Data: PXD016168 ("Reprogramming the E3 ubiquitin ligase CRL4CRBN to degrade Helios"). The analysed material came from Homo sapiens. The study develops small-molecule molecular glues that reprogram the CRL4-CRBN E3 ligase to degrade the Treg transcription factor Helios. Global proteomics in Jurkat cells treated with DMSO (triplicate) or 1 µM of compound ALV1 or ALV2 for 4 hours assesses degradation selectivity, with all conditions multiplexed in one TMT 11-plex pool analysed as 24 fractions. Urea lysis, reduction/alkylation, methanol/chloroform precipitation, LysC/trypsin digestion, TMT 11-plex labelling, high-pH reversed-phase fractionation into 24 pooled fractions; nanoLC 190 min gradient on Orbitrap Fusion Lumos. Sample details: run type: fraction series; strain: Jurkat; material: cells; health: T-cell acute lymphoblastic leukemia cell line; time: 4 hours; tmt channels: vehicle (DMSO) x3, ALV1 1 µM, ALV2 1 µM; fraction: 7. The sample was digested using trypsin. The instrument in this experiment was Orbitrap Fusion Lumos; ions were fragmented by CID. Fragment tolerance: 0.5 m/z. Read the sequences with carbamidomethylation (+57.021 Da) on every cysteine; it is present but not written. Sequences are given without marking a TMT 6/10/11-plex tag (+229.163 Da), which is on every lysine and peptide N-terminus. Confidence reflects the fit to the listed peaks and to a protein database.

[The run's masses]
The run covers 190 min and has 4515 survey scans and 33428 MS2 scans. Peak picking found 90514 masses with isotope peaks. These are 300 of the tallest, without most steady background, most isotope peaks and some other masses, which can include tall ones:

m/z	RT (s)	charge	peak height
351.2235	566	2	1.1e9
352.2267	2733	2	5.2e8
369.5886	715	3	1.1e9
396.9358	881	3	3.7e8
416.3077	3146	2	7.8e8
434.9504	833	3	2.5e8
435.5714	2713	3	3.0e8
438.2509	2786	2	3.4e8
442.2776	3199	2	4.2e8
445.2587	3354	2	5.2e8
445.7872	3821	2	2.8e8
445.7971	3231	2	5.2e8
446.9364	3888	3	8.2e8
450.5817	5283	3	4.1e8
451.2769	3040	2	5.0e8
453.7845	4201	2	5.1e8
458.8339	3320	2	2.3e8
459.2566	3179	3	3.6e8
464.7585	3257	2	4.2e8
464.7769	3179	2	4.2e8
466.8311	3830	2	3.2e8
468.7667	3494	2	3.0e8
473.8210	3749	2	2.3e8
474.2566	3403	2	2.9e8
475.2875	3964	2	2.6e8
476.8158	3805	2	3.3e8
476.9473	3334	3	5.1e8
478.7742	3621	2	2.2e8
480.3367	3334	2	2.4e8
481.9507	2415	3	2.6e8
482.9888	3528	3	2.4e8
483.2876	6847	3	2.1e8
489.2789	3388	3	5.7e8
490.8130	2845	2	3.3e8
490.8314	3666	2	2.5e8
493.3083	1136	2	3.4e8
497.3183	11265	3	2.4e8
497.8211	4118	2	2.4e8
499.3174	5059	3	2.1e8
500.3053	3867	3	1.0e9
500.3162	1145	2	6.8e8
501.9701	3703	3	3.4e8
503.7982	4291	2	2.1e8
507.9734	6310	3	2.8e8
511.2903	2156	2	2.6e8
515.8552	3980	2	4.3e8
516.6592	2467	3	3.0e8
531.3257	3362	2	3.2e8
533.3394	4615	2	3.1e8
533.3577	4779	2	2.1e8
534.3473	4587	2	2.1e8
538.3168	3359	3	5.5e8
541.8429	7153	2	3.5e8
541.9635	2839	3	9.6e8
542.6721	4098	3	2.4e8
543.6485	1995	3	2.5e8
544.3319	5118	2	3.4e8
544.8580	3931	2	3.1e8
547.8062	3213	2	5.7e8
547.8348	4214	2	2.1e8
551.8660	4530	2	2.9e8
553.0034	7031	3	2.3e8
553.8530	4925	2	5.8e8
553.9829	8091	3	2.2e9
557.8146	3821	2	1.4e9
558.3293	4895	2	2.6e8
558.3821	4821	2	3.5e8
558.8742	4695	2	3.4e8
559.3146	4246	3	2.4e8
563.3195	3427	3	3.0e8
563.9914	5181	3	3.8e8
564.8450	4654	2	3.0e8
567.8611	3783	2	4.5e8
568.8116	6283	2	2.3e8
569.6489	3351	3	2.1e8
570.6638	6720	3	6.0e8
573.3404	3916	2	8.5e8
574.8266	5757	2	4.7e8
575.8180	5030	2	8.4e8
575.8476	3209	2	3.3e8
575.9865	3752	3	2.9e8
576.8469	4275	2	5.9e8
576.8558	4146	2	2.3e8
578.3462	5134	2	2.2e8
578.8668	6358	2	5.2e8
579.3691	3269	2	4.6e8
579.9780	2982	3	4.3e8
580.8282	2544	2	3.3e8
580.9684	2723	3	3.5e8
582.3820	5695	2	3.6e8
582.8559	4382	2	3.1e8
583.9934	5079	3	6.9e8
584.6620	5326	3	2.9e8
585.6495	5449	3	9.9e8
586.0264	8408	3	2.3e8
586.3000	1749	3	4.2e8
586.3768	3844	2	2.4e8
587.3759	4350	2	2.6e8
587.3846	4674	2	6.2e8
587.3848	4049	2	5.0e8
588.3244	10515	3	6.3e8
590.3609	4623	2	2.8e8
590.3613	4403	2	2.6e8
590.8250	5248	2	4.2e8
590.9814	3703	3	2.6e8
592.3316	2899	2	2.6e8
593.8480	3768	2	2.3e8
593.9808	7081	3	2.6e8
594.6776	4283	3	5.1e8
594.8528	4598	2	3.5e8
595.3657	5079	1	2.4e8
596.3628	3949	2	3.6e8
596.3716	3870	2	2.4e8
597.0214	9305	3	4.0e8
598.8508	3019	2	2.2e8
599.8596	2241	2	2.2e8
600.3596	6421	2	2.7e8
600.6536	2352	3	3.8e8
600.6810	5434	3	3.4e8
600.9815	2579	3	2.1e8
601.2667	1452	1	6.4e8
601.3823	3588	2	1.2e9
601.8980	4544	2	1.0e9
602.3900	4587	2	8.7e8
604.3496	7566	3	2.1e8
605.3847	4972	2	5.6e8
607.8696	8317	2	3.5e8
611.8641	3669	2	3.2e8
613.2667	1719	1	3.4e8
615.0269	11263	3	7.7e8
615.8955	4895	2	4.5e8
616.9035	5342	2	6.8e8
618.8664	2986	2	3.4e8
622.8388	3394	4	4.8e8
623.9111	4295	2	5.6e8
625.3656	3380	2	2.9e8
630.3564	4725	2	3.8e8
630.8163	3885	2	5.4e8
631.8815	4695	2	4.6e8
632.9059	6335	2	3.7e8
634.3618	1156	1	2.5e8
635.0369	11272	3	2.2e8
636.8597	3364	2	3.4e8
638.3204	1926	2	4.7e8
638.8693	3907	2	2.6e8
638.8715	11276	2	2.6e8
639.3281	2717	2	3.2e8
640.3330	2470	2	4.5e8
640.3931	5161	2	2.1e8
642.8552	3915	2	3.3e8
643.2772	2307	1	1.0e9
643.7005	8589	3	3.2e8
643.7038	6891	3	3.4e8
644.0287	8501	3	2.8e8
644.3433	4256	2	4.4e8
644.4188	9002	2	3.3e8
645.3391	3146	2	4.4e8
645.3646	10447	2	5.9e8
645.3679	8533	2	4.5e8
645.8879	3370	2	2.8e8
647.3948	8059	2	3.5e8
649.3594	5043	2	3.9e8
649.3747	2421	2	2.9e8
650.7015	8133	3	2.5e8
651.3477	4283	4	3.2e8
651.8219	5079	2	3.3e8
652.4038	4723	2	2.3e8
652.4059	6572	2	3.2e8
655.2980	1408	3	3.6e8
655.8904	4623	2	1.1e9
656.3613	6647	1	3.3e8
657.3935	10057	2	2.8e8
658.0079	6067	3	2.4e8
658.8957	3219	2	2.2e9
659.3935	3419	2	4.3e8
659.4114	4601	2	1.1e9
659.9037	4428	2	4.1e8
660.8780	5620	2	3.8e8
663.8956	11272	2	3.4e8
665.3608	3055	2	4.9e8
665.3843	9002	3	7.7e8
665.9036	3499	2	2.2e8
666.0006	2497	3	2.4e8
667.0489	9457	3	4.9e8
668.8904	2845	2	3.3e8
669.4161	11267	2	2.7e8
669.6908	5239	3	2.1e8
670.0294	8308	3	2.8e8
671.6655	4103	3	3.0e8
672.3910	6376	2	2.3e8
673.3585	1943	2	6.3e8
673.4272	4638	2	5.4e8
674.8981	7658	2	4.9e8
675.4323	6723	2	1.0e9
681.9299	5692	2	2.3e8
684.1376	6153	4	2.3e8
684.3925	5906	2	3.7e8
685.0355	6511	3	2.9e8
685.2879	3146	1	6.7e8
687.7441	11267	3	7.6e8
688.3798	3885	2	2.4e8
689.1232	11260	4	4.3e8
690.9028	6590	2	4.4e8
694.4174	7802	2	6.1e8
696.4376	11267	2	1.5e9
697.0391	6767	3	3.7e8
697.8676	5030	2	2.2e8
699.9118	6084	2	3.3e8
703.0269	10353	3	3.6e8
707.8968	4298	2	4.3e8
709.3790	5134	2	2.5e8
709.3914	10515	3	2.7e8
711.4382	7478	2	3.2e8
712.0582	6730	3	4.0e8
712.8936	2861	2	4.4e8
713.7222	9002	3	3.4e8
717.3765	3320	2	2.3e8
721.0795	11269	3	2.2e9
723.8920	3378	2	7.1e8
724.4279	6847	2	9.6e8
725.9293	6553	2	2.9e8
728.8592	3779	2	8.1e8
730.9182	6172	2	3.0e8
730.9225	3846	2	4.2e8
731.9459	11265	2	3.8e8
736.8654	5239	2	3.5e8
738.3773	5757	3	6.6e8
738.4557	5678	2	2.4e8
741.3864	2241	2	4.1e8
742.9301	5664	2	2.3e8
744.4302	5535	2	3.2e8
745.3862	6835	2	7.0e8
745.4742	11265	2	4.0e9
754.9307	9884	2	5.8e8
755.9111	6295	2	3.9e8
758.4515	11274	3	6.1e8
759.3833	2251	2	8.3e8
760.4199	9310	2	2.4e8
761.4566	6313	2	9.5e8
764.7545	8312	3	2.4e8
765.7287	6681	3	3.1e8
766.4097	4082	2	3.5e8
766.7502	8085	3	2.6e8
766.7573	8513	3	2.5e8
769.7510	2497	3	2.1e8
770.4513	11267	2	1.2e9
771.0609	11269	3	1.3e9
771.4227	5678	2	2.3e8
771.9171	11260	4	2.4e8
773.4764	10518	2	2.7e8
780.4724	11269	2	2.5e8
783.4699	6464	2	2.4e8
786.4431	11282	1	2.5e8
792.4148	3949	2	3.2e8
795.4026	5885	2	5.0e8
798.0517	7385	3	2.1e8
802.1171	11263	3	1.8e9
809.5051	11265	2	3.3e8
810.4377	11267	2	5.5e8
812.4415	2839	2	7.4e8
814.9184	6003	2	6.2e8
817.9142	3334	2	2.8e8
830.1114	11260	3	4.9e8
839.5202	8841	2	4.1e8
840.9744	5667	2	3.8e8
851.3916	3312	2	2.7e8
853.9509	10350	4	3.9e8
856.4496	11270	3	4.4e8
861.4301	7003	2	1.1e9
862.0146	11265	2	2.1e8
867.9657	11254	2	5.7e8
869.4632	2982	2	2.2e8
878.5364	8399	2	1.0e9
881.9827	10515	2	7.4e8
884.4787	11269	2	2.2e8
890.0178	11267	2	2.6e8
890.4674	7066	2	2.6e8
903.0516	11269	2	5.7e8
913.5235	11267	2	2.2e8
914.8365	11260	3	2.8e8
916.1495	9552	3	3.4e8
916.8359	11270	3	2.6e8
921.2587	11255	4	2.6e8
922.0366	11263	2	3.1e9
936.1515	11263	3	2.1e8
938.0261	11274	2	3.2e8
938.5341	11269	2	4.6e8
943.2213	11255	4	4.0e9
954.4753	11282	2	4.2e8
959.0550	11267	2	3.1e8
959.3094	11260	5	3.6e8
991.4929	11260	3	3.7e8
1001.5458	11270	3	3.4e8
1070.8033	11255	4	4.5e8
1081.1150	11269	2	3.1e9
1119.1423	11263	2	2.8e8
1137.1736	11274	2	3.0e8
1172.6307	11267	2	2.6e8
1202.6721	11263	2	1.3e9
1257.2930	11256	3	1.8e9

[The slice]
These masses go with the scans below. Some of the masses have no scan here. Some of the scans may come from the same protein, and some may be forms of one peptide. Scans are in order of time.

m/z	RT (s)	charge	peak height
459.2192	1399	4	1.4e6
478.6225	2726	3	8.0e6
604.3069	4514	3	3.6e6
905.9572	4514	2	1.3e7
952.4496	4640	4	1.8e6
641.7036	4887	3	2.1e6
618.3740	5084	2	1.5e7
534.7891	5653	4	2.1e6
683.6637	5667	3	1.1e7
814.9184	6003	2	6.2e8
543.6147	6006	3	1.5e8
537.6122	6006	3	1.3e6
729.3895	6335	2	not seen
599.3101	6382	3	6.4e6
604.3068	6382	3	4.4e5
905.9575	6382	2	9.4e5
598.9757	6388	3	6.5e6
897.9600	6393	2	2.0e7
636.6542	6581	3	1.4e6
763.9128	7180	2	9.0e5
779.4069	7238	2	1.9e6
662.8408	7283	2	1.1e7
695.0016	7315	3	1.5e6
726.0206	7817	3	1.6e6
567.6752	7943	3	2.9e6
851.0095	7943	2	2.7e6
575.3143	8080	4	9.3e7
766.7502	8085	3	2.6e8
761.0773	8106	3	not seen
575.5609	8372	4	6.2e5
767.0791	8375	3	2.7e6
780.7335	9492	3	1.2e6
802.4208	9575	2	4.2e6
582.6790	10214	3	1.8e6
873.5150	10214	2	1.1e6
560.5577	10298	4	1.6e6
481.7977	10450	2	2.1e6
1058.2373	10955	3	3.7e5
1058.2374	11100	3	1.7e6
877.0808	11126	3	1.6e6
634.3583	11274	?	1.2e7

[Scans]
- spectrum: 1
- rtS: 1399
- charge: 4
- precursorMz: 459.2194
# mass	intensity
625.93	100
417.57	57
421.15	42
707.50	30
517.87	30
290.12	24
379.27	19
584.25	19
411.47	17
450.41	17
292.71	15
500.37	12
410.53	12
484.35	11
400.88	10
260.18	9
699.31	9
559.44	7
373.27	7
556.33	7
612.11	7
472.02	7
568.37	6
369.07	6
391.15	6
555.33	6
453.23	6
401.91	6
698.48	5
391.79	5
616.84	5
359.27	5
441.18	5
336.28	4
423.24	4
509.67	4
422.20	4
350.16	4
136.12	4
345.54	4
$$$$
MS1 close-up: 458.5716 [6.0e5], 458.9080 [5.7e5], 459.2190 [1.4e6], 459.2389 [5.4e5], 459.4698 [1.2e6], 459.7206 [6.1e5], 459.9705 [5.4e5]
Annotation: 290.12 is y2 +DR, 421.15 is y3 +M, 584.25 is y4 +Y, 292.71 is y4++, 699.31 is y5 +D, 350.16 is y5++, 400.88 is y6++ +T, 450.41 is y7++ +V, 517.87 is b7++, 568.37 is b8++ +T, 379.27 is b8+++, 625.93 is b9++ +D, 417.57 is b9+++, 707.50 is b10++ +Y, 136.12 is imm Y, 422.20 is y3 M+1
Peptide call: YNHHPGVTDYMDR
Probability correct: 99%
Also possible: n/a

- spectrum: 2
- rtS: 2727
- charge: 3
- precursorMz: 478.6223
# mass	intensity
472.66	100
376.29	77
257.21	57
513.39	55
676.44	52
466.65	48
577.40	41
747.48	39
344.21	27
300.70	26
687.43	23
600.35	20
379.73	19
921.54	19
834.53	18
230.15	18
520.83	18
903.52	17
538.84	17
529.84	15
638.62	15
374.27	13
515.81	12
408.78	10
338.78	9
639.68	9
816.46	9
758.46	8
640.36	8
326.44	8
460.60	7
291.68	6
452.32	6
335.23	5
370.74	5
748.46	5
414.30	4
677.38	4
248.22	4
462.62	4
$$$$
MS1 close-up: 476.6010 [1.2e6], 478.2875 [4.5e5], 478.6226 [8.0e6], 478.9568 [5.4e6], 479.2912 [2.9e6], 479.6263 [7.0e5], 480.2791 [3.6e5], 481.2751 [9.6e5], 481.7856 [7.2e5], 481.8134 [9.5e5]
Annotation: 376.29 is y1 +K, 513.39 is y2 +H, 257.21 is y2++, 600.35 is y3 +S, 300.70 is y3++, 687.43 is y4 +S, 344.21 is y4++, 230.15 is y4+++, 758.46 is y5 +A, 379.73 is y5++, 414.30 is b2 +LA, 577.40 is b3 +Y, 676.44 is b4 +V, 338.78 is b4++, 747.48 is b5 +A, 374.27 is b5++, 834.53 is b6 +S, 921.54 is b7 +S, 529.84 is b8++ +H, 370.74 is y5-H2O++, 816.46 is b6-H2O, 408.78 is b6-H2O++, 903.52 is b7-H2O, 452.32 is b7-H2O++, 520.83 is b8-H2O++, 472.66 is prec-H2O+++, 677.38 is b4 M+1, 748.46 is b5 M+1
Peptide call: LAYVASSHK
Probability correct: 99%
Also possible: n/a

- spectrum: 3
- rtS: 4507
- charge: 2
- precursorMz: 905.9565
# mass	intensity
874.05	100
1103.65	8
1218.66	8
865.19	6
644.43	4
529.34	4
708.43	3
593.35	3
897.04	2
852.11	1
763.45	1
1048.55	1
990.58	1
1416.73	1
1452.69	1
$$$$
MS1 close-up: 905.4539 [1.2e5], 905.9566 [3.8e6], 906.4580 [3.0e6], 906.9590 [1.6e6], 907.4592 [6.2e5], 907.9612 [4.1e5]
Annotation: 763.45 is y7, 990.58 is y9 +NL, 1103.65 is y10 +L, 1218.66 is y11 +D, 593.35 is b3 +TM[Oxidation]D, 708.43 is b4 +D, 1048.55 is b7 +LNL, 1452.69 is b11
Peptide call: TM[Oxidation]DDLNLSTSEALR
Probability correct: 90%
Also possible: n/a

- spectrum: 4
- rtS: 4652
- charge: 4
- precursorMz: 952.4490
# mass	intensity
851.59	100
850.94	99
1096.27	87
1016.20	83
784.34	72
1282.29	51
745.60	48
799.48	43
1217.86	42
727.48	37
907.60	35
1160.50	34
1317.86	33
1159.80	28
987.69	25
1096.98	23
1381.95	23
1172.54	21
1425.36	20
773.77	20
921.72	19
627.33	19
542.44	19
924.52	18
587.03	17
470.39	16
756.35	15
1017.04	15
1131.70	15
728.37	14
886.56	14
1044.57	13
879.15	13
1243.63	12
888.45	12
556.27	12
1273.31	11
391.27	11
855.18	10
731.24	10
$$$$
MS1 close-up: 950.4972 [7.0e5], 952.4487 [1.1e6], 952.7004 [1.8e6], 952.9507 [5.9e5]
Annotation: 745.60 is y10++, 850.94 is y12++ +PN, 907.60 is y13++ +L, 987.69 is y14++ +C, 1016.20 is y15++ +G, 1096.27 is y16++ +C, 731.24 is y16+++, 1131.70 is y17++ +A, 1160.50 is y18++ +G, 773.77 is y18+++, 1217.86 is y19++ +D, 1282.29 is y20++ +E, 855.18 is y20+++, 1317.86 is y21++ +A, 1381.95 is y23++ +GA, 921.72 is y23+++, 1425.36 is y24++ +S, 556.27 is b4, 627.33 is b5 +A, 799.48 is b7 +TA, 886.56 is b8 +S, 1044.57 is b10 +AS, 1172.54 is b12 +GA, 587.03 is b12++, 1243.63 is b13 +A, 888.45 is b18++
Peptide call: TPGAATASASGAAEDGACGCLPNPGTFEECHRK via the M+1 peak
Probability correct: 80%
Also possible: TPGAATASASGAAEDGACGCLPN[Deamidated]PGTFEECHRK, 5%; another sequence or form, 15%
Deamidation and a 13C precursor both add about 1 Da.

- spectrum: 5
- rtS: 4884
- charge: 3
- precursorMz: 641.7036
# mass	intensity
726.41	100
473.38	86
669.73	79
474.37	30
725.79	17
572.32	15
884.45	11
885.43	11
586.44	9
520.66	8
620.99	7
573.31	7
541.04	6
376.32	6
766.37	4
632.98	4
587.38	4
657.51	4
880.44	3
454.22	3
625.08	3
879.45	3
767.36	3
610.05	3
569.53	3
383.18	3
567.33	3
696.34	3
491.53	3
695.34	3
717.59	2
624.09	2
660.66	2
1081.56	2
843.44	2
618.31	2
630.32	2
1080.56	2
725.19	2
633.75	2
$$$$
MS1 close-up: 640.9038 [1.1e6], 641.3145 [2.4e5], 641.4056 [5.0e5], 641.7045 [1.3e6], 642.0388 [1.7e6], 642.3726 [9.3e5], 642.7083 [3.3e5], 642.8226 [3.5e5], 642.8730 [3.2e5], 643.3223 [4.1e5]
Annotation: 376.32 is y1 +K, 473.38 is y2 +P, 586.44 is y3 +L, 657.51 is y4 +A, 843.44 is y6 +GE, 520.66 is y8++ +PV, 572.32 is b3 +ENV, 884.45 is b6 +PSQ, 491.53 is b7++ +P, 1080.56 is b8 +V, 541.04 is b8++, 669.73 is b11++ +GEA, 725.79 is b12++ or y12++, 474.37 is y2 M+1, 573.31 is b3 M+1, 587.38 is y3 M+1
Peptide call: ENVPSQPVGEALPK
Probability correct: 99%
Also possible: n/a

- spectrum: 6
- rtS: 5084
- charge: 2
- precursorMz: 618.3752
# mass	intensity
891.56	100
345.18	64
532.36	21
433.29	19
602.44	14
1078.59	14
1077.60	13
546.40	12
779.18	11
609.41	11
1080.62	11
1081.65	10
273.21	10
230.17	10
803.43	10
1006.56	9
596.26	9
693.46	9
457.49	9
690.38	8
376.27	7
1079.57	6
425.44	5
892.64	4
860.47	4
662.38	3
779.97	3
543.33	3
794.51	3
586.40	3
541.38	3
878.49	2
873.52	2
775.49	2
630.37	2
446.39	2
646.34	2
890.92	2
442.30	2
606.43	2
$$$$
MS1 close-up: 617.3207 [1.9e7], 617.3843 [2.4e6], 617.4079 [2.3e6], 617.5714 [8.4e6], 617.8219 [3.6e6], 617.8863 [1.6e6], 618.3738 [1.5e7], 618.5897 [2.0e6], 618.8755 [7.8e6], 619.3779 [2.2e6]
Annotation: 376.27 is y1 +K, 433.29 is y2 +G, 546.40 is y3 +L, 693.46 is y4 +F, 794.51 is y5 +T, 891.56 is y6 +P, 446.39 is y6++, 345.18 is b1 +D, 442.30 is b2 +P, 543.33 is b3 +T, 690.38 is b4 +F, 803.43 is b5 +L, 860.47 is b6 +G, 873.52 is y6-H2O, 662.38 is a4, 775.49 is a5, 609.41 is prec-H2O++, 892.64 is y6 M+1
Peptide call: DPTFLGK
Probability correct: 99%
Also possible: n/a

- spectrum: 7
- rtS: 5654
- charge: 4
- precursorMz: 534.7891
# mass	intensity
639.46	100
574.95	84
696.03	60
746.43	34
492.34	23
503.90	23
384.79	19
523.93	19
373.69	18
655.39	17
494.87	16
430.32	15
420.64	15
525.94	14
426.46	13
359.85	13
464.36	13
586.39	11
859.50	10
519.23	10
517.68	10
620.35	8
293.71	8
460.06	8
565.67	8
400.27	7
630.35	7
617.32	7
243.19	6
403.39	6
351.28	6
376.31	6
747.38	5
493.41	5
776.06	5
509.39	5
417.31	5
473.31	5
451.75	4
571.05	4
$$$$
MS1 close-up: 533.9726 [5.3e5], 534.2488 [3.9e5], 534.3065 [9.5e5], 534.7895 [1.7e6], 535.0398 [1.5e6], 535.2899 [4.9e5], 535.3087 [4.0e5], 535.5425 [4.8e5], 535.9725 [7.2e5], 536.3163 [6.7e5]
Annotation: 426.46 is y4, 503.90 is y9++, 574.95 is y11++ +AA, 639.46 is y12++ +E, 696.03 is y13++ +L, 464.36 is y13+++, 776.06 is y14++ +C, 517.68 is y14+++, 400.27 is b2 +VA, 586.39 is b3 +W, 746.43 is b4 +C, 373.69 is b4++, 859.50 is b5 +L, 430.32 is b5++, 494.87 is y9-H2O++ or b6++, 747.38 is b4 M+1
Peptide call: VAWCLEAASLSHRPGPR
Probability correct: 99%
Also possible: n/a

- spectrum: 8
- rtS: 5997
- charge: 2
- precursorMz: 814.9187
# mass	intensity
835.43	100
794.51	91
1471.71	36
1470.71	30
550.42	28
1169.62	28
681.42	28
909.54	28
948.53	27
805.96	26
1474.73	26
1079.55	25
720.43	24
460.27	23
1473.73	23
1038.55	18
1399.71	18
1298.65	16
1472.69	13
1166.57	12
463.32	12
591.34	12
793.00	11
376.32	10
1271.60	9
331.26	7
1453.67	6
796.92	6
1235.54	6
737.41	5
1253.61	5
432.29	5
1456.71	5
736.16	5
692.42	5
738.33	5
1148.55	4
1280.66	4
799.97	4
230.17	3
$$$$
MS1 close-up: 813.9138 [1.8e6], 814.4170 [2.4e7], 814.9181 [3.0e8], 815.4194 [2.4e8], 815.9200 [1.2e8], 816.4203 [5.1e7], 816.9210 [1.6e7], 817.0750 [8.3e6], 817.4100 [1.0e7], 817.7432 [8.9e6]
Annotation: 376.32 is y1 +K, 463.32 is y2 +S, 550.42 is y3 +S, 681.42 is y4 +M, 794.51 is y5 +L, 909.54 is y6 +D, 1038.55 is y7 +E, 1169.62 is y8 +M, 1298.65 is y9 +E, 331.26 is b1 +T, 460.27 is b2 +E, 591.34 is b3 +M, 720.43 is b4 +E, 835.43 is b5 +D, 948.53 is b6 +L, 1079.55 is b7 +M, 1166.57 is b8 +S, 1253.61 is b9 +S, 1280.66 is y9-H2O, 1148.55 is b8-H2O, 1235.54 is b9-H2O, 432.29 is a2, 692.42 is a4, 805.96 is prec-H2O++
Peptide call: TEMEDLMSSK
Probability correct: 99%
Also possible: n/a

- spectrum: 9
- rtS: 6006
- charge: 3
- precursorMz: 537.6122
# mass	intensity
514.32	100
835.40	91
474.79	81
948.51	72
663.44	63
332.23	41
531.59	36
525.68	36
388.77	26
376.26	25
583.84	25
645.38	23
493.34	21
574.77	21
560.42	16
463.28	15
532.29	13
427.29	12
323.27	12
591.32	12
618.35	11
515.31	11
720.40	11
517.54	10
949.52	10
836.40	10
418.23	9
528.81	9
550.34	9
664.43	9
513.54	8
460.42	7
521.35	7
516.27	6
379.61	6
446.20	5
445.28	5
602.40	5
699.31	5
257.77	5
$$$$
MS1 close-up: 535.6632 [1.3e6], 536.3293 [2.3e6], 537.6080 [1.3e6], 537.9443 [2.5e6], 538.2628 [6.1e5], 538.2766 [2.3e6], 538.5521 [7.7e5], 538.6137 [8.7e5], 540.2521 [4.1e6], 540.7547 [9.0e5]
Annotation: no assignments
Peptide call: none found

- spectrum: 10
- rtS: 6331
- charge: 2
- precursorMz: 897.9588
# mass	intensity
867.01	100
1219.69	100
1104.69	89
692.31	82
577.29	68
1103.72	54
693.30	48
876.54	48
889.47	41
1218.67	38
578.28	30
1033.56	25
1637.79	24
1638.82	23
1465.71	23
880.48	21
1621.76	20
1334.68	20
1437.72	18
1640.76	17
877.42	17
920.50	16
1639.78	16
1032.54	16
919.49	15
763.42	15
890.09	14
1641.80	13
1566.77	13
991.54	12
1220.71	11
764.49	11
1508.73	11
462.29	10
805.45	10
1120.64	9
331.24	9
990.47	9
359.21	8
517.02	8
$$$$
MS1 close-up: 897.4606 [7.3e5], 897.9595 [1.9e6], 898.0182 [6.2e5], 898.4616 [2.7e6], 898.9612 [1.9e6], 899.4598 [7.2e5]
Compared with scan 3, this peptide measures about 16.00 Da lighter. The peaks in common include scan 3's y7, y9, y10 and y11. Moved by the same mass: that scan's b3 to 577.29, b4 to 692.31, b7 to 1032.54.
Annotation: 359.21 is y3 +ALR, 763.42 is y7, 876.54 is y8 +L, 990.47 is y9 +N, 1103.72 is y10 +L, 1218.67 is y11 +D, 331.24 is b1 +T, 462.29 is b2 +M, 577.29 is b3 +D, 692.31 is b4 +D, 805.45 is b5 +L, 919.49 is b6 +N, 1032.54 is b7 +L, 578.28 is b3 M+1, 693.30 is b4 M+1, 877.42 is y8 M+1
Peptide call: TMDDLNLSTSEALR
Probability correct: 99%
Also possible: n/a

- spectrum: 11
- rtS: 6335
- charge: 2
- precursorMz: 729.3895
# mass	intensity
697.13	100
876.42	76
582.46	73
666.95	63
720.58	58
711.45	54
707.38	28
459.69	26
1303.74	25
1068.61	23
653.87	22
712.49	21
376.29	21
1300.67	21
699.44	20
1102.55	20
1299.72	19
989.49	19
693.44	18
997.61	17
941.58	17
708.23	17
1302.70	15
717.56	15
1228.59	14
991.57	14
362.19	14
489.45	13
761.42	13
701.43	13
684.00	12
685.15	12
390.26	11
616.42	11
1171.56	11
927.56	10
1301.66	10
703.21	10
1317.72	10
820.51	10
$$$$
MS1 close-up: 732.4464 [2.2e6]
Annotation: no assignments
Peptide call: not identified

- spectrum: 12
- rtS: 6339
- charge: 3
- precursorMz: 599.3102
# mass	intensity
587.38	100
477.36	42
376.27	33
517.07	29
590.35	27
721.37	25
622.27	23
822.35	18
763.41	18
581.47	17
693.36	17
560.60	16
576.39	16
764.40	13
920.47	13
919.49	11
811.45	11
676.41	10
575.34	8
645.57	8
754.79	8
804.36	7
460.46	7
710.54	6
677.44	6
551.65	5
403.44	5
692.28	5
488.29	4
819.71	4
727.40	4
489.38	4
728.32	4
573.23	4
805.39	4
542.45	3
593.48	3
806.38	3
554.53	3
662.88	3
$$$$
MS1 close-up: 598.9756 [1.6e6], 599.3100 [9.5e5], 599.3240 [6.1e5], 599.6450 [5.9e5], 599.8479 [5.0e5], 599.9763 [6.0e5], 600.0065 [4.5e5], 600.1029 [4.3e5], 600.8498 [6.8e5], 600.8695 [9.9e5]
Annotation: 488.29 is y4, 575.34 is y5 +S, 676.41 is y6 +T, 763.41 is y7 +S, 692.28 is b4, 919.49 is b6 +LN, 517.07 is b7++ +L, 560.60 is b8++ +S
Peptide call: TMDDLNLSTSEALR via the M+1 peak
Probability correct: 90%
Also possible: n/a

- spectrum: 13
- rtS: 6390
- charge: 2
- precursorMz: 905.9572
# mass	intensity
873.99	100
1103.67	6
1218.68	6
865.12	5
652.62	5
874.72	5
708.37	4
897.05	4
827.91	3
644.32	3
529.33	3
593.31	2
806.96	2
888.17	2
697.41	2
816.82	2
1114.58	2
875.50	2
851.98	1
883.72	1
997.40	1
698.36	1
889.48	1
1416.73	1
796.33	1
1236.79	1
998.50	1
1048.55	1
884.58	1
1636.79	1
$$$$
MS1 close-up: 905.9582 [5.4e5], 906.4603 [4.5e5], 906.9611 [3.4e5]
Same precursor as scan 3, but 31 min later. Recurring here: scan 3's b3, b4, b7 and y10.
Annotation: 1103.67 is y10, 593.31 is b3 +TM[Oxidation]D, 708.37 is b4 +D, 1048.55 is b7 +LNL, 1636.79 is b13, 897.05 is prec-H2O++
Peptide call: TM[Oxidation]DDLNLSTSEALR
Probability correct: 90%
Also possible: n/a

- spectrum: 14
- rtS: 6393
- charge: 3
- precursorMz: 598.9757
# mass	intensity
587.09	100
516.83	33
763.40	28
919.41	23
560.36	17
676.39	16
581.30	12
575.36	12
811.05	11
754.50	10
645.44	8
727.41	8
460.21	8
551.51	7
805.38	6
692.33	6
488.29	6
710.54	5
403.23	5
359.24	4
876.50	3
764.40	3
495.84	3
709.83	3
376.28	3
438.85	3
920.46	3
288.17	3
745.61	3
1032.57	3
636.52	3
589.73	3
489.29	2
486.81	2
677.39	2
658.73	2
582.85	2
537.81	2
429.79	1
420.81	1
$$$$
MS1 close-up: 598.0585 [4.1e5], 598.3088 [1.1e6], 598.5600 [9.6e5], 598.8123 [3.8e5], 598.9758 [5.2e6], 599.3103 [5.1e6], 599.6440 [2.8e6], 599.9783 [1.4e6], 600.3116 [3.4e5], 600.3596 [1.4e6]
Same neutral mass as scan 10, at another charge. The peaks in common include that scan's b4, b5, b6, b7, y3, y7 and y8.
Annotation: 288.17 is y2 +LR, 359.24 is y3 +A, 488.29 is y4 +E, 575.36 is y5 +S, 676.39 is y6 +T, 763.40 is y7 +S, 876.50 is y8 +L, 438.85 is y8++, 495.84 is y9++ +N, 692.33 is b4, 805.38 is b5 +L, 919.41 is b6 +N, 1032.57 is b7 +L, 516.83 is b7++, 560.36 is b8++ +S, 754.50 is b12++, 811.05 is b13++ +L, 645.44 is b10-H2O++, 709.83 is b11-H2O++, 489.29 is y4 M+1, 677.39 is y6 M+1, 764.40 is y7 M+1, 920.46 is b6 M+1
Peptide call: TMDDLNLSTSEALR
Probability correct: 99%
Also possible: n/a

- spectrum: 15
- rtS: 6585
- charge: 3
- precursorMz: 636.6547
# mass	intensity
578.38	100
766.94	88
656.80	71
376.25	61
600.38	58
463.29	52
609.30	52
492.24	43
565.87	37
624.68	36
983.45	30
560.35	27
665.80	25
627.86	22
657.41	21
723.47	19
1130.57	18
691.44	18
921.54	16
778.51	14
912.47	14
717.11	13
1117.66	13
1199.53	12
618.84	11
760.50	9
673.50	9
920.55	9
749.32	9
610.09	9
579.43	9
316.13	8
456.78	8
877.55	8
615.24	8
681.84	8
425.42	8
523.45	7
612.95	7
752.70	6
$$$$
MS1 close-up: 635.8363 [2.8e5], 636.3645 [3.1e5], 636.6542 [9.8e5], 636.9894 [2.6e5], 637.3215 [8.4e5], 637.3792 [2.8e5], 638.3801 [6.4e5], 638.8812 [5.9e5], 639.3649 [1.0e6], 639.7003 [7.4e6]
Annotation: 376.25 is y1 +K, 578.38 is y3 +DS, 691.44 is y4 +L, 778.51 is y5 +S, 749.32 is b4, 912.47 is b5 +Y, 456.78 is b5++, 983.45 is b6 +A, 492.24 is b6++, 1130.57 is b7 +F, 565.87 is b7++, 609.30 is b8++ +S, 665.80 is b9++ +L, 723.47 is b10++ +D, 766.94 is b11++ +S, 560.35 is y3-H2O, 673.50 is y4-H2O, 1199.53 is b8-H2O, 600.38 is b8-H2O++, 656.80 is b9-H2O++, 463.29 is y2 or y6++, 579.43 is y3 M+1
Peptide call: CETEYAFSLDSK
Probability correct: 99%
Also possible: n/a

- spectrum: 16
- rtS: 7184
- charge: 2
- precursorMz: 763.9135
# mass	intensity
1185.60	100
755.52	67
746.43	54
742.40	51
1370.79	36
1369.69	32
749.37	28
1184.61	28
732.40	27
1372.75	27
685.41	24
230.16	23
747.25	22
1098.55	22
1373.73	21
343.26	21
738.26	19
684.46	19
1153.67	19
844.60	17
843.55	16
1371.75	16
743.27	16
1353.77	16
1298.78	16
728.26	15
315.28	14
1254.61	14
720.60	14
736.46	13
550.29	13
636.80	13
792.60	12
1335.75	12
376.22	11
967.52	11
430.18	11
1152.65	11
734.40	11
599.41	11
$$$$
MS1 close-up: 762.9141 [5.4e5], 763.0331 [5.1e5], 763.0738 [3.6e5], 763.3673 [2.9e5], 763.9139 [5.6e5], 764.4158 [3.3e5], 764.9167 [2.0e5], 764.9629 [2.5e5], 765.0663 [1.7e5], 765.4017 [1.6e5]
Annotation: 792.60 is y7, 1184.61 is y11, 343.26 is b1 +I, 430.18 is b2 +S, 1152.65 is b9, 315.28 is a1
Peptide call: ISGTFSSGWTVR
Probability correct: 90%
Also possible: n/a

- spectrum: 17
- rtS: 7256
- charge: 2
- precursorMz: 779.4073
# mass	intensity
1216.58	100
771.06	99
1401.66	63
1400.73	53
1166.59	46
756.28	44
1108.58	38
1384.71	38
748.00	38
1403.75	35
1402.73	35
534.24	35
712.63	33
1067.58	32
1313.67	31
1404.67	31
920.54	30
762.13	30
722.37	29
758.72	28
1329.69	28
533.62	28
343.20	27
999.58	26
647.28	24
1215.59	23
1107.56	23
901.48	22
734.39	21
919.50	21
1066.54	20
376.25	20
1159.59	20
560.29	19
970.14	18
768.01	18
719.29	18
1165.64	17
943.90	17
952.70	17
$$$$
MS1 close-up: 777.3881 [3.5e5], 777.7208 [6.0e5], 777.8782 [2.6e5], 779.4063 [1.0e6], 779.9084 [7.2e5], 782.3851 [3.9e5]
Annotation: 1215.59 is y11, 343.20 is b1 +L, 560.29 is b3 +GC, 647.28 is b4 +S, 919.50 is b7 +ASN, 1066.54 is b8 +F, 1165.64 is b9 +V, 376.25 is y3-NH3, 901.48 is b7-H2O
Peptide call: LGCSASNFVFAR
Probability correct: 99%
Also possible: n/a

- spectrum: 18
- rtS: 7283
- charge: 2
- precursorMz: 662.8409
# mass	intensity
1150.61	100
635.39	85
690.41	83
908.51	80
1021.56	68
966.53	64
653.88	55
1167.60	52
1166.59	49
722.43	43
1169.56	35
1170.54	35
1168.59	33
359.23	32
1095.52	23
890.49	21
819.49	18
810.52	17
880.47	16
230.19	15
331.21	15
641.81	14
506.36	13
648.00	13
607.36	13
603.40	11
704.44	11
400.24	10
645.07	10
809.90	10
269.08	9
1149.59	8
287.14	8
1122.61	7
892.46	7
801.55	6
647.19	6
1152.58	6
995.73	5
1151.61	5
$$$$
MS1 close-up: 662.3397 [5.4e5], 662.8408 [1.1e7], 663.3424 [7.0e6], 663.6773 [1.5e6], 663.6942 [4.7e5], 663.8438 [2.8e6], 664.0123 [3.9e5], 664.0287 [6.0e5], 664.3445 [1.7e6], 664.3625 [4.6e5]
Annotation: 603.40 is y4, 690.41 is y5 +S, 819.49 is y6 +E, 966.53 is y7 +F, 359.23 is b1 +E, 506.36 is b2 +F, 635.39 is b3 +E, 722.43 is b4 +S, 908.51 is b5 +W, 1021.56 is b6 +L, 1150.61 is b7 +E, 287.14 is y2-NH3, 400.24 is y3-NH3, 801.55 is y6-H2O, 704.44 is b4-H2O, 890.49 is b5-H2O, 331.21 is a1, 607.36 is a3, 880.47 is a5, 1122.61 is a7, 653.88 is prec-H2O++, 1151.61 is b7 M+1
Peptide call: EFESWLER
Probability correct: 99%
Also possible: n/a

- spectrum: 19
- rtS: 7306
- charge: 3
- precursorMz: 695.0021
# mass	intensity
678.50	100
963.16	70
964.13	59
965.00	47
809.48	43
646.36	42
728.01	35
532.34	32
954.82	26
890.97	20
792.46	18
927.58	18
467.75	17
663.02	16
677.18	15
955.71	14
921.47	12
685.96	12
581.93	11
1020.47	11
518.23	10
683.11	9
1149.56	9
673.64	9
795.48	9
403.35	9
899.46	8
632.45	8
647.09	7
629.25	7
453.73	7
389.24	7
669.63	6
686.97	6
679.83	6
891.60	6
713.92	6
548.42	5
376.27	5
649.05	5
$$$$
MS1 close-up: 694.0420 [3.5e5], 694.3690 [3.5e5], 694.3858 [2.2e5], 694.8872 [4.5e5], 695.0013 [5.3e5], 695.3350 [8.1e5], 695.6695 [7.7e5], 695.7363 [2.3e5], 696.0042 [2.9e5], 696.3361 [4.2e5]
Annotation: no assignments
Peptide call: unidentified

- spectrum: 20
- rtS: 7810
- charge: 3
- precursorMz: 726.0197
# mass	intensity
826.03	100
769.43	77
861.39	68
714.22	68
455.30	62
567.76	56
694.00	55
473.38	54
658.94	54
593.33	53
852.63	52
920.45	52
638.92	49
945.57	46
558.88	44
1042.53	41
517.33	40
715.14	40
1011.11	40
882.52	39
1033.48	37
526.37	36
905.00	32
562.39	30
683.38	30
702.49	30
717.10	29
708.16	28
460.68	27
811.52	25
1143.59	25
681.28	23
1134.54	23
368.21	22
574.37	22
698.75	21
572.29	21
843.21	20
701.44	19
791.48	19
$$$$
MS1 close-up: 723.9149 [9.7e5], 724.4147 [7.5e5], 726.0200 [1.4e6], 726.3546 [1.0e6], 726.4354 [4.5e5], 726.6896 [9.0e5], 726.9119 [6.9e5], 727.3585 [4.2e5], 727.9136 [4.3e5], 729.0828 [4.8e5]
Annotation: 368.21 is y3 +VLH, 455.30 is y4 +S, 526.37 is y5 +A, 769.43 is y7 +NE, 882.52 is y8 +L, 1042.53 is y9 +C, 1143.59 is y10 +T, 572.29 is y10++, 791.48 is b5, 920.45 is b6 +E, 1033.48 is b7 +L, 1134.54 is b8 +T, 567.76 is b8++, 826.03 is b12++, 861.39 is b13++ +A, 905.00 is b14++ +S, 1011.11 is b16++ +VL, 558.88 is b8-H2O++, 638.92 is b9-H2O++, 852.63 is b13-H2O++, 945.57 is b15-H2O++
Peptide call: VEDM[Oxidation]AELTCLNEASVLH
Probability correct: 99%
Also possible: n/a

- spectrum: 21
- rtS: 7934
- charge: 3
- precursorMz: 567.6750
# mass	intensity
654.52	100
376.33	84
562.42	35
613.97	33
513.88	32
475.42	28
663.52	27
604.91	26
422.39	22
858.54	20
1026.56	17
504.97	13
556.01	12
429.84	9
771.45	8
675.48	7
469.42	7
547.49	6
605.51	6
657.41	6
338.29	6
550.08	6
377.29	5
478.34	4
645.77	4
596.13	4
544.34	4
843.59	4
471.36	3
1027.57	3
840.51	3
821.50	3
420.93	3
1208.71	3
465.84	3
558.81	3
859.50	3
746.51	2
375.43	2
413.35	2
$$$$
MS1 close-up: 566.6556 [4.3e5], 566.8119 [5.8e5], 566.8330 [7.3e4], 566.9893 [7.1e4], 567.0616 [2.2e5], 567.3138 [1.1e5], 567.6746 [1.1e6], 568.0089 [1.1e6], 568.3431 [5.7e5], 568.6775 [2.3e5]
Annotation: 376.33 is y1 +K, 475.42 is y2 +V, 562.42 is y3 +S, 675.48 is y4 +I, 338.29 is y4++, 746.51 is y5 +A, 843.59 is y6 +P, 422.39 is y6++, 465.84 is y7++ +S, 471.36 is b2 +QI, 657.41 is b3 +W, 771.45 is b4 +N, 858.54 is b5 +S, 429.84 is b5++, 478.34 is b6++ +P, 1026.56 is b7 +A, 513.88 is b7++, 613.97 is b9++ +IS, 544.34 is y3-H2O, 413.35 is y6-H2O++, 840.51 is b5-H2O, 420.93 is b5-H2O++, 469.42 is b6-H2O++, 504.97 is b7-H2O++, 1208.71 is b9-H2O, 604.91 is b9-H2O++, 654.52 is b10-H2O++, 663.52 is b10++ or y10-H2O++, 377.29 is y1 M+1, 859.50 is b5 M+1, 1027.57 is b7 M+1
Peptide call: QIWNSPAISVK
Probability correct: 99%
Also possible: n/a

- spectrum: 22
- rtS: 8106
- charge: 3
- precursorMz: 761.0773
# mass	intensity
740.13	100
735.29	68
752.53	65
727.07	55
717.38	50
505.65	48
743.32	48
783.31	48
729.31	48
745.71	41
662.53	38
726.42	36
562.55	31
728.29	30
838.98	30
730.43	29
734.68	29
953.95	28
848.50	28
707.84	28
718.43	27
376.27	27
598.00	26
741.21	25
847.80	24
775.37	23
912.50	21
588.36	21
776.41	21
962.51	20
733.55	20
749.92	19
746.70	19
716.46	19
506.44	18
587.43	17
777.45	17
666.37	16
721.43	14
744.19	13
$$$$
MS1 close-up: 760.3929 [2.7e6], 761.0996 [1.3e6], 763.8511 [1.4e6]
Annotation: 376.27 is y1 +K, 588.36 is y3 +Q[Ammonia-loss]T, 717.38 is y4 +E, 752.53 is b5, 505.65 is b7++ +EE, 562.55 is b8++ +L, 598.00 is b9++ +A, 662.53 is b10++ +E, 726.42 is b11++ +Q, 783.31 is b12++ +L, 847.80 is b13++ +E, 953.95 is b15++ +Q[Ammonia-loss]T, 718.43 is y4 M+1
Peptide call: HSQAVEELAEQLEQ[Ammonia-loss]TK
Probability correct: 45%
Also possible: HSQAVEELAEQ[Ammonia-loss]LEQTK, 10%; another sequence or form, 45%
Positional isomers that this scan does not fully resolve.

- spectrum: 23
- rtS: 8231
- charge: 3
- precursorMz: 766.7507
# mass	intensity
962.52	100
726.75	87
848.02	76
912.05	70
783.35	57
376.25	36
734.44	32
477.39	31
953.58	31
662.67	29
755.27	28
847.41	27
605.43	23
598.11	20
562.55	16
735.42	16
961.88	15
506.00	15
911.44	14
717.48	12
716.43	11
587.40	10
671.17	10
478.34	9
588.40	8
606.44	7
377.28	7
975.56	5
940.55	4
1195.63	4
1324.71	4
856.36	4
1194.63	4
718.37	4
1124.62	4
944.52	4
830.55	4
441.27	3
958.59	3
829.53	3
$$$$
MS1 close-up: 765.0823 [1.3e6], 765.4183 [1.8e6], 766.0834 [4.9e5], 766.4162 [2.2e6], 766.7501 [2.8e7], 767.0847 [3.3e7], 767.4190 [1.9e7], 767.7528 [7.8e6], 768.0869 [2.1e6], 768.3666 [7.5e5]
Annotation: 376.25 is y1 +K, 477.39 is y2 +T, 605.43 is y3 +Q, 734.44 is y4 +E, 975.56 is y6 +QL, 441.27 is b6++, 506.00 is b7++ +E, 562.55 is b8++ +L, 1194.63 is b9 +A, 598.11 is b9++, 662.67 is b10++ +E, 726.75 is b11++ +Q, 783.35 is b12++ +L, 911.44 is b14++ +EQ, 961.88 is b15++ +T, 587.40 is y3-H2O, 716.43 is y4-H2O, 829.53 is y5-H2O, 830.55 is y5-NH3, 958.59 is y6-NH3, 717.48 is b11-H2O++ or y4-NH3, 847.41 is b13++ or y5, 377.28 is y1 M+1, 478.34 is y2 M+1, 606.44 is y3 M+1
Peptide call: HSQAVEELAEQLEQTK
Probability correct: 99%
Also possible: n/a

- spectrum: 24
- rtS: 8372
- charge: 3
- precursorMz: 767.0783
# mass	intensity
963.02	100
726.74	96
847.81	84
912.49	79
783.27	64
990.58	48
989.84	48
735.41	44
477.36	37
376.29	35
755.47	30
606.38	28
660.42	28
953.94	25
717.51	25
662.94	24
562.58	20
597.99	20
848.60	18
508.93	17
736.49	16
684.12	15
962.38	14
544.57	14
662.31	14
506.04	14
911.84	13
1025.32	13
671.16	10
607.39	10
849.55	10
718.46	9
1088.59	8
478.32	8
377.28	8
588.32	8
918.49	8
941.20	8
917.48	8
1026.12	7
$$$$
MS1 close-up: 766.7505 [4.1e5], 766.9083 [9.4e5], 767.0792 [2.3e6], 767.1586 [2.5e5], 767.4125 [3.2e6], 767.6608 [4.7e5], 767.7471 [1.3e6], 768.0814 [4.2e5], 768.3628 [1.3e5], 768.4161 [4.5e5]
Relative to scan 23, the neutral mass is about 0.98 Da heavier. Shared peaks include scan 23's b8++, b9++, b10++, b11++, b12++, b14++, y1 and y2.
Annotation: 376.29 is y1 +K, 477.36 is y2 +T, 606.38 is y3 +Q[Deamidated], 735.41 is y4 +E, 506.04 is b7++, 562.58 is b8++ +L, 597.99 is b9++ +A, 662.31 is b10++ +E, 726.74 is b11++ +Q, 783.27 is b12++ +L, 847.81 is b13++ +E, 911.84 is b14++ +Q[Deamidated], 962.38 is b15++ +T, 588.32 is y3-H2O, 1088.59 is y7-NH3, 717.51 is b11-H2O++ or y4-H2O, 953.94 is b15-NH3++ or b15-H2O++, 377.28 is y1 M+1, 478.32 is y2 M+1, 607.39 is y3 M+1, 736.49 is y4 M+1
Peptide call: HSQAVEELAEQLEQ[Deamidated]TK
Probability correct: 98%
Also possible: n/a

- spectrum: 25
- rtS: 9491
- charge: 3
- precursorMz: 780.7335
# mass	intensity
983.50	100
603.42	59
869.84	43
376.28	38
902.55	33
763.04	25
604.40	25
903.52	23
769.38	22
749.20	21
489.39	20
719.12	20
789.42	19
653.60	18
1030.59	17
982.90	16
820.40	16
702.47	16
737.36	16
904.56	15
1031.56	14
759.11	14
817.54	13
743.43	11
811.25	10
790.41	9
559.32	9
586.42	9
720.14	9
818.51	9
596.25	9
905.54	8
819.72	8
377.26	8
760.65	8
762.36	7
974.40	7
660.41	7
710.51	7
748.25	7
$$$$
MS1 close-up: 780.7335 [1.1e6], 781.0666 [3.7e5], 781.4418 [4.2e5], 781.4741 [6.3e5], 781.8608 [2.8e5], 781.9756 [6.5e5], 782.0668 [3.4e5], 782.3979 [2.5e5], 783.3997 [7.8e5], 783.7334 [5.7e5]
Annotation: 376.28 is y1 +K, 489.39 is y2 +L, 603.42 is y3 +N, 702.47 is y4 +V, 817.54 is y5 +D, 904.56 is y6 +S, 559.32 is b3 +TDL, 660.41 is b4 +T, 789.42 is b5 +E, 902.55 is b6 +I, 1030.59 is b7 +Q, 653.60 is b9++ +CD, 719.12 is b10++ +M, 762.36 is b11++ +S, 869.84 is b13++ +DV, 982.90 is b15++ +NL, 586.42 is y3-NH3, 377.26 is y1 M+1, 604.40 is y3 M+1, 790.41 is b5 M+1, 818.51 is y5 M+1, 903.52 is b6 M+1, 905.54 is y6 M+1, 1031.56 is b7 M+1
Peptide call: TDLTEIQCDMSDVNLK
Probability correct: 99%
Also possible: n/a

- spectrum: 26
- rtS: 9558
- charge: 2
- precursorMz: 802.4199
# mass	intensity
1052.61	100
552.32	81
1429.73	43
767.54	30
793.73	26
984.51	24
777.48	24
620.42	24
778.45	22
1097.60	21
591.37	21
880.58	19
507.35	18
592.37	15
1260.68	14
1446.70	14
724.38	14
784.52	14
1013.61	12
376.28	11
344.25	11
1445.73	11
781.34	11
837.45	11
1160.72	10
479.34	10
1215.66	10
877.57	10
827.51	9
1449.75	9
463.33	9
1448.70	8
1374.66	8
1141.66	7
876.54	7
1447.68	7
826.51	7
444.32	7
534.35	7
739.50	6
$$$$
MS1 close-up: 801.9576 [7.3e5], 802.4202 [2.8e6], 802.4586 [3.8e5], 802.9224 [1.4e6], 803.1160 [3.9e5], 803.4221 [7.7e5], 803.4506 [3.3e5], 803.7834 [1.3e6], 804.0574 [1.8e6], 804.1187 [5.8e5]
Annotation: 552.32 is y4, 724.38 is y6 +GD, 837.45 is y7 +L, 984.51 is y8 +F, 1097.60 is y9 +L, 1260.68 is y10 +Y, 344.25 is b1 +N, 507.35 is b2 +Y, 620.42 is b3 +L, 767.54 is b4 +F, 880.58 is b5 +L, 1052.61 is b7 +GD, 1215.66 is b8 +Y, 1429.73 is b10 +VD, 534.35 is y4-H2O, 479.34 is a2, 739.50 is a4, 793.73 is prec-H2O++
Peptide call: NYLFLGDYVDR
Probability correct: 99%
Also possible: n/a

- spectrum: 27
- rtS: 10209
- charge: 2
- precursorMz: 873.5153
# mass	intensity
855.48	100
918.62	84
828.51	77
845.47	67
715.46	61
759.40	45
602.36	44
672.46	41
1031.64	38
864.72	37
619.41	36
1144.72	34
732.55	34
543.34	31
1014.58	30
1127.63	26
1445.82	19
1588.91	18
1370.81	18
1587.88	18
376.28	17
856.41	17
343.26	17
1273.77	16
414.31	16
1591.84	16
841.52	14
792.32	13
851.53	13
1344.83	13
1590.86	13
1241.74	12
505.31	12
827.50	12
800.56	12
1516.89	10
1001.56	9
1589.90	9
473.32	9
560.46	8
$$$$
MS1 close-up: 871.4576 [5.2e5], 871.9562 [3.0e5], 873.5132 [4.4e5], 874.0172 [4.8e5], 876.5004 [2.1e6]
Annotation: 376.28 is y1 +K, 505.31 is y2 +E, 619.41 is y3 +N, 732.55 is y4 +L, 918.62 is y5 +W, 1031.64 is y6 +I, 1144.72 is y7 +L, 1273.77 is y8 +E, 1344.83 is y9 +A, 1445.82 is y10 +T, 473.32 is b3 +ATA, 602.36 is b4 +E, 715.46 is b5 +L, 828.51 is b6 +I, 1014.58 is b7 +W, 1127.63 is b8 +L, 1241.74 is b9 +N, 1370.81 is b10 +E, 800.56 is a6, 864.72 is prec-H2O++
Peptide call: ATAELIWLNEK
Probability correct: 99%
Also possible: n/a

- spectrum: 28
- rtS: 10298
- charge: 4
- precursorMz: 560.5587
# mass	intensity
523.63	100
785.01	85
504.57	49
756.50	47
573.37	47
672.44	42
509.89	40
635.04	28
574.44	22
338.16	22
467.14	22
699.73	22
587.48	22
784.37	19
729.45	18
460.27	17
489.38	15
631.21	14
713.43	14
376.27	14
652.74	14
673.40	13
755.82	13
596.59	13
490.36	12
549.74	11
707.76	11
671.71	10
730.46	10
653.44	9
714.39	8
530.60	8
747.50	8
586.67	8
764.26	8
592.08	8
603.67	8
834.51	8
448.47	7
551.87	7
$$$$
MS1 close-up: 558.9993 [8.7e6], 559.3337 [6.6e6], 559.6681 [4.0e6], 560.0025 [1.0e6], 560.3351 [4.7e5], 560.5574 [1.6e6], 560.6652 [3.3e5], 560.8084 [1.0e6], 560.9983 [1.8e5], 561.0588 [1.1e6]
Annotation: 338.16 is y2 +YR, 467.14 is y3 +E, 713.43 is y5 +FV, 603.67 is y9++, 448.47 is y10+++ +H, 755.82 is y12++ +PA, 504.57 is y12+++, 784.37 is y13++ +G, 523.63 is y13+++, 460.27 is b2 +TE, 573.37 is b3 +L, 672.44 is b4 +V, 729.45 is b5 +G, 699.73 is b11++, 764.26 is b12++ +E, 509.89 is b12+++, 631.21 is b10++ or y16-H2O+++, 673.40 is b4 M+1, 714.39 is y5 M+1, 730.46 is b5 M+1
Peptide call: TELVGPAHLIHEFVEYR
Probability correct: 99%
Also possible: n/a

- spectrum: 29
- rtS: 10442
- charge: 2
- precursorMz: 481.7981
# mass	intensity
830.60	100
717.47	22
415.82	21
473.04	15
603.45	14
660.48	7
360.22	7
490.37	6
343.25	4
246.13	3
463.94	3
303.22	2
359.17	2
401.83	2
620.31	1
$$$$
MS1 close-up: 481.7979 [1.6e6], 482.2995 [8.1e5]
Annotation: 246.13 is y2 +LN, 303.22 is y3 +G, 360.22 is y4 +G, 620.31 is y6 +FI, 343.25 is b1 +L, 490.37 is b2 +F, 603.45 is b3 +I, 660.48 is b4 +G, 717.47 is b5 +G, 830.60 is b6 +L, 473.04 is prec-H2O++
Peptide call: LFIGGLN
Probability correct: 95%
Also possible: n/a

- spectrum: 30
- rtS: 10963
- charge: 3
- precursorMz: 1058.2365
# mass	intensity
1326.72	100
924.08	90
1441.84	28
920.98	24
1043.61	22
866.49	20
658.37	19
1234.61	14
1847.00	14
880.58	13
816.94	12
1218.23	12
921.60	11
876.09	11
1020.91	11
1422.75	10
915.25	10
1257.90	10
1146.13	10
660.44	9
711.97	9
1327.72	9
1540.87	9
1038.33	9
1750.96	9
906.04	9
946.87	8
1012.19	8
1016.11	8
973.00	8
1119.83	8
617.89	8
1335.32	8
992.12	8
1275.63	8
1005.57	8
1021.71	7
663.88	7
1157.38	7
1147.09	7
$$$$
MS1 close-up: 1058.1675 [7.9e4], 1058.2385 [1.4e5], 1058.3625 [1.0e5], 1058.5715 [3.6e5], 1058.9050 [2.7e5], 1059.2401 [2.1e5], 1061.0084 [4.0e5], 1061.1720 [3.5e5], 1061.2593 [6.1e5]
Annotation: 660.44 is y4, 880.58 is y6 +GY, 1043.61 is y7 +Y, 1326.72 is y10 +PSV, 663.88 is y10++, 1441.84 is y11 +D, 1540.87 is y12 +V, 1750.96 is y14 +PL, 876.09 is y14++, 906.04 is y23+++, 658.37 is b4, 1005.57 is b7 +PHL, 1234.61 is b9 +NN[Deamidated], 617.89 is b9++, 1422.75 is b11 +ST, 711.97 is b11++, 816.94 is b13++ +PL, 866.49 is b14++ +V, 1847.00 is b15 +D, 924.08 is b15++, 973.00 is b16++ +P, 1016.11 is b17++ +S, 1335.32 is b23++, 915.25 is b15-H2O++, 1327.72 is y10 M+1
Peptide call: IDSIPHLNN[Deamidated]STPLVDPSVYGYGVQK
Probability correct: 75%
Also possible: IDSIPHLN[Deamidated]NSTPLVDPSVYGYGVQK, 20%
Positional isomers that this scan does not fully resolve.

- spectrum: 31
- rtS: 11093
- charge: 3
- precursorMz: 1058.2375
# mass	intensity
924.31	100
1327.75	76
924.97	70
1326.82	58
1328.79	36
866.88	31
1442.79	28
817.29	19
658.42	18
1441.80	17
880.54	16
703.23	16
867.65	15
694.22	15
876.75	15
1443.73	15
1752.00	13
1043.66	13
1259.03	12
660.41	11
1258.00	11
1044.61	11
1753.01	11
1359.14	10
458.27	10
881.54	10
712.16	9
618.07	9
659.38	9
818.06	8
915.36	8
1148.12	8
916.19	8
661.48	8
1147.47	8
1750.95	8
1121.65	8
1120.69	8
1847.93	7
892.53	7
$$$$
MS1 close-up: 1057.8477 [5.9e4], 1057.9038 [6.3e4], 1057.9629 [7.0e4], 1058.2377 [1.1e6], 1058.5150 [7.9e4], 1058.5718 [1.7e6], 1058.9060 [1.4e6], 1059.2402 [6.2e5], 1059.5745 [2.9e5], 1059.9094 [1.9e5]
Annotation: 660.41 is y4, 880.54 is y6 +GY, 1043.66 is y7 +Y, 1326.82 is y10 +PSV, 1441.80 is y11 +D, 1750.95 is y14 +PLV, 1258.00 is y21++, 458.27 is b2 +ID, 658.42 is b4 +SI, 892.53 is b6 +PH, 1120.69 is b8 +LN[Deamidated], 618.07 is b9++ +N, 712.16 is b11++ +ST, 817.29 is b13++ +PL, 866.88 is b14++ +V, 924.31 is b15++ +D, 1147.47 is b19++, 915.36 is b15-H2O++ or b15-NH3++, 659.38 is b4 M+1, 881.54 is y6 M+1
Peptide call: IDSIPHLN[Deamidated]NSTPLVDPSVYGYGVQK
Probability correct: 75%
Also possible: IDSIPHLNN[Deamidated]STPLVDPSVYGYGVQK, 20%
Positional isomers that this scan does not fully resolve.

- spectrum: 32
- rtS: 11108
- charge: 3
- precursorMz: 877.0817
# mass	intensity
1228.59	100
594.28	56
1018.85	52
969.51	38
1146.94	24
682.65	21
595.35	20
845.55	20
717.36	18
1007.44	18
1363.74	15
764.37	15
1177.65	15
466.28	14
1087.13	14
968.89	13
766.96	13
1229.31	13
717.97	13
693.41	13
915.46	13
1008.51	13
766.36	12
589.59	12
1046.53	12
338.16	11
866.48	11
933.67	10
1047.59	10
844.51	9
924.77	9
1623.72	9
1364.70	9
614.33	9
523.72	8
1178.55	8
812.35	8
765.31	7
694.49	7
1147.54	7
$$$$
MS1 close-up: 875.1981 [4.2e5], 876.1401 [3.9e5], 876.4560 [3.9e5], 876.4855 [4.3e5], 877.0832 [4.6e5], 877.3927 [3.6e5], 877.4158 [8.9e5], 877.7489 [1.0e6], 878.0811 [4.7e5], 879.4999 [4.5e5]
Annotation: 338.16 is y2 +YR, 466.28 is y3 +Q, 594.28 is y4 +Q, 693.41 is y5 +V, 764.37 is y6 +A, 1007.44 is y8 +QD, 614.33 is b4, 844.51 is b6 +TE, 915.46 is b7 +A, 1046.53 is b8 +M, 523.72 is b8++, 1177.65 is b9 +M, 1363.74 is b11 +DA, 682.65 is b11++, 812.35 is b13++ +CV, 933.67 is b15++ +QD, 968.89 is b16++ +A, 1018.85 is b17++ +V, 1146.94 is b19++ +QQ, 717.97 is y12-H2O++, 595.35 is y4 M+1, 694.49 is y5 M+1, 765.31 is y6 M+1, 1178.55 is b9 M+1, 1364.70 is b11 M+1
Peptide call: DGVLTEAMMDACVQDAVQQYR
Probability correct: 99%
Also possible: n/a

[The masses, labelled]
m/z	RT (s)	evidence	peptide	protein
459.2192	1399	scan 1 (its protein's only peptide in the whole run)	YNHHPGVTDYMDR	MIER3 (rests on one peptide)
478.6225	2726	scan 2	LAYVASSHK	MYH9
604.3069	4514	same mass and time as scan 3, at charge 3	TM[Oxidation]DDLNLSTSEALR	DGKA
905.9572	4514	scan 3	TM[Oxidation]DDLNLSTSEALR	DGKA
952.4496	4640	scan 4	TPGAATASASGAAEDGACGCLPNPGTFEECHRK via the M+1 peak (uncertain)	TOMM40
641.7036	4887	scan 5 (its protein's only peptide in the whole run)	ENVPSQPVGEALPK	ZHX3 (rests on one peptide)
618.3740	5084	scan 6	DPTFLGK	TASOR2
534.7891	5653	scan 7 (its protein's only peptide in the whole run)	VAWCLEAASLSHRPGPR	EEF1D (rests on one peptide)
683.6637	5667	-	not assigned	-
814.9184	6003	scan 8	TEMEDLMSSK	MYH9
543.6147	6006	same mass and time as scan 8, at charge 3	TEMEDLMSSK	MYH9
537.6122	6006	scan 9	not assigned	-
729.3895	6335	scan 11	not assigned	-
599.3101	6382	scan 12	TMDDLNLSTSEALR via the M+1 peak	DGKA
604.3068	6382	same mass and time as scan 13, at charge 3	TM[Oxidation]DDLNLSTSEALR	DGKA
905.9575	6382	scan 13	TM[Oxidation]DDLNLSTSEALR	DGKA
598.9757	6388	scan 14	TMDDLNLSTSEALR	DGKA
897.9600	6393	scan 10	TMDDLNLSTSEALR	DGKA
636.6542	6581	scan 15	CETEYAFSLDSK	TASOR2
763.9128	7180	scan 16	ISGTFSSGWTVR	MACF1
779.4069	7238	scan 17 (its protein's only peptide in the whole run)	LGCSASNFVFAR	IGF1R (rests on one peptide)
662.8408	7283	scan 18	EFESWLER	MACF1
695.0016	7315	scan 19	not assigned	-
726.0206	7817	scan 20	VEDM[Oxidation]AELTCLNEASVLH	MYH9 (or a close relative)
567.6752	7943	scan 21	QIWNSPAISVK	RIOX2
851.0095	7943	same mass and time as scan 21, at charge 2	QIWNSPAISVK	RIOX2
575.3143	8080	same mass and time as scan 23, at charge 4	HSQAVEELAEQLEQTK	MYH9
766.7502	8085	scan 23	HSQAVEELAEQLEQTK	MYH9
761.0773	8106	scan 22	HSQAVEELAEQLEQ[Ammonia-loss]TK (only a guess)	MYH9, if the peptide is right
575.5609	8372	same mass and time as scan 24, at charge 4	HSQAVEELAEQLEQ[Deamidated]TK	MYH9
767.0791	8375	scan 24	HSQAVEELAEQLEQ[Deamidated]TK	MYH9
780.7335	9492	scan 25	TDLTEIQCDMSDVNLK	a variant or close relative of MACF1
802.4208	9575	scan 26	NYLFLGDYVDR	PPP1CB (or a close relative)
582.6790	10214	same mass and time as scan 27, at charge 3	ATAELIWLNEK	MACF1
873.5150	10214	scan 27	ATAELIWLNEK	MACF1
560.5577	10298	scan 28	TELVGPAHLIHEFVEYR	APAF1
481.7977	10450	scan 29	LFIGGLN	RBMX (or a close relative)
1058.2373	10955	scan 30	IDSIPHLNN[Deamidated]STPLVDPSVYGYGVQK (site uncertain)	FUBP3
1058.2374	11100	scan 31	IDSIPHLN[Deamidated]NSTPLVDPSVYGYGVQK (site uncertain)	FUBP3
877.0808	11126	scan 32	DGVLTEAMMDACVQDAVQQYR	ATAD3B
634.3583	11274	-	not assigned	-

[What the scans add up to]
- Scans 2, 8, 20, 23 and 24: 4 peptides of Myosin-9 (MYH9, P35579). These scans cover residues 83-99, 191-199, 1194-1209 and 1504-1513 of its 1960 residues. 1 of the peptides could also come from a close relative. Scan 22 may belong here too.
- Scans 6 and 15: 2 peptides of Protein TASOR 2 (TASOR2, Q5VWN6). These scans cover residues 232-238 and 749-760 of its 2430 residues.
- Scans 16, 18, 25 and 27: 4 peptides of Microtubule-actin cross-linking factor 1, isoforms 1/2/3/4/5 (MACF1, Q9UPN3) or of its close relatives.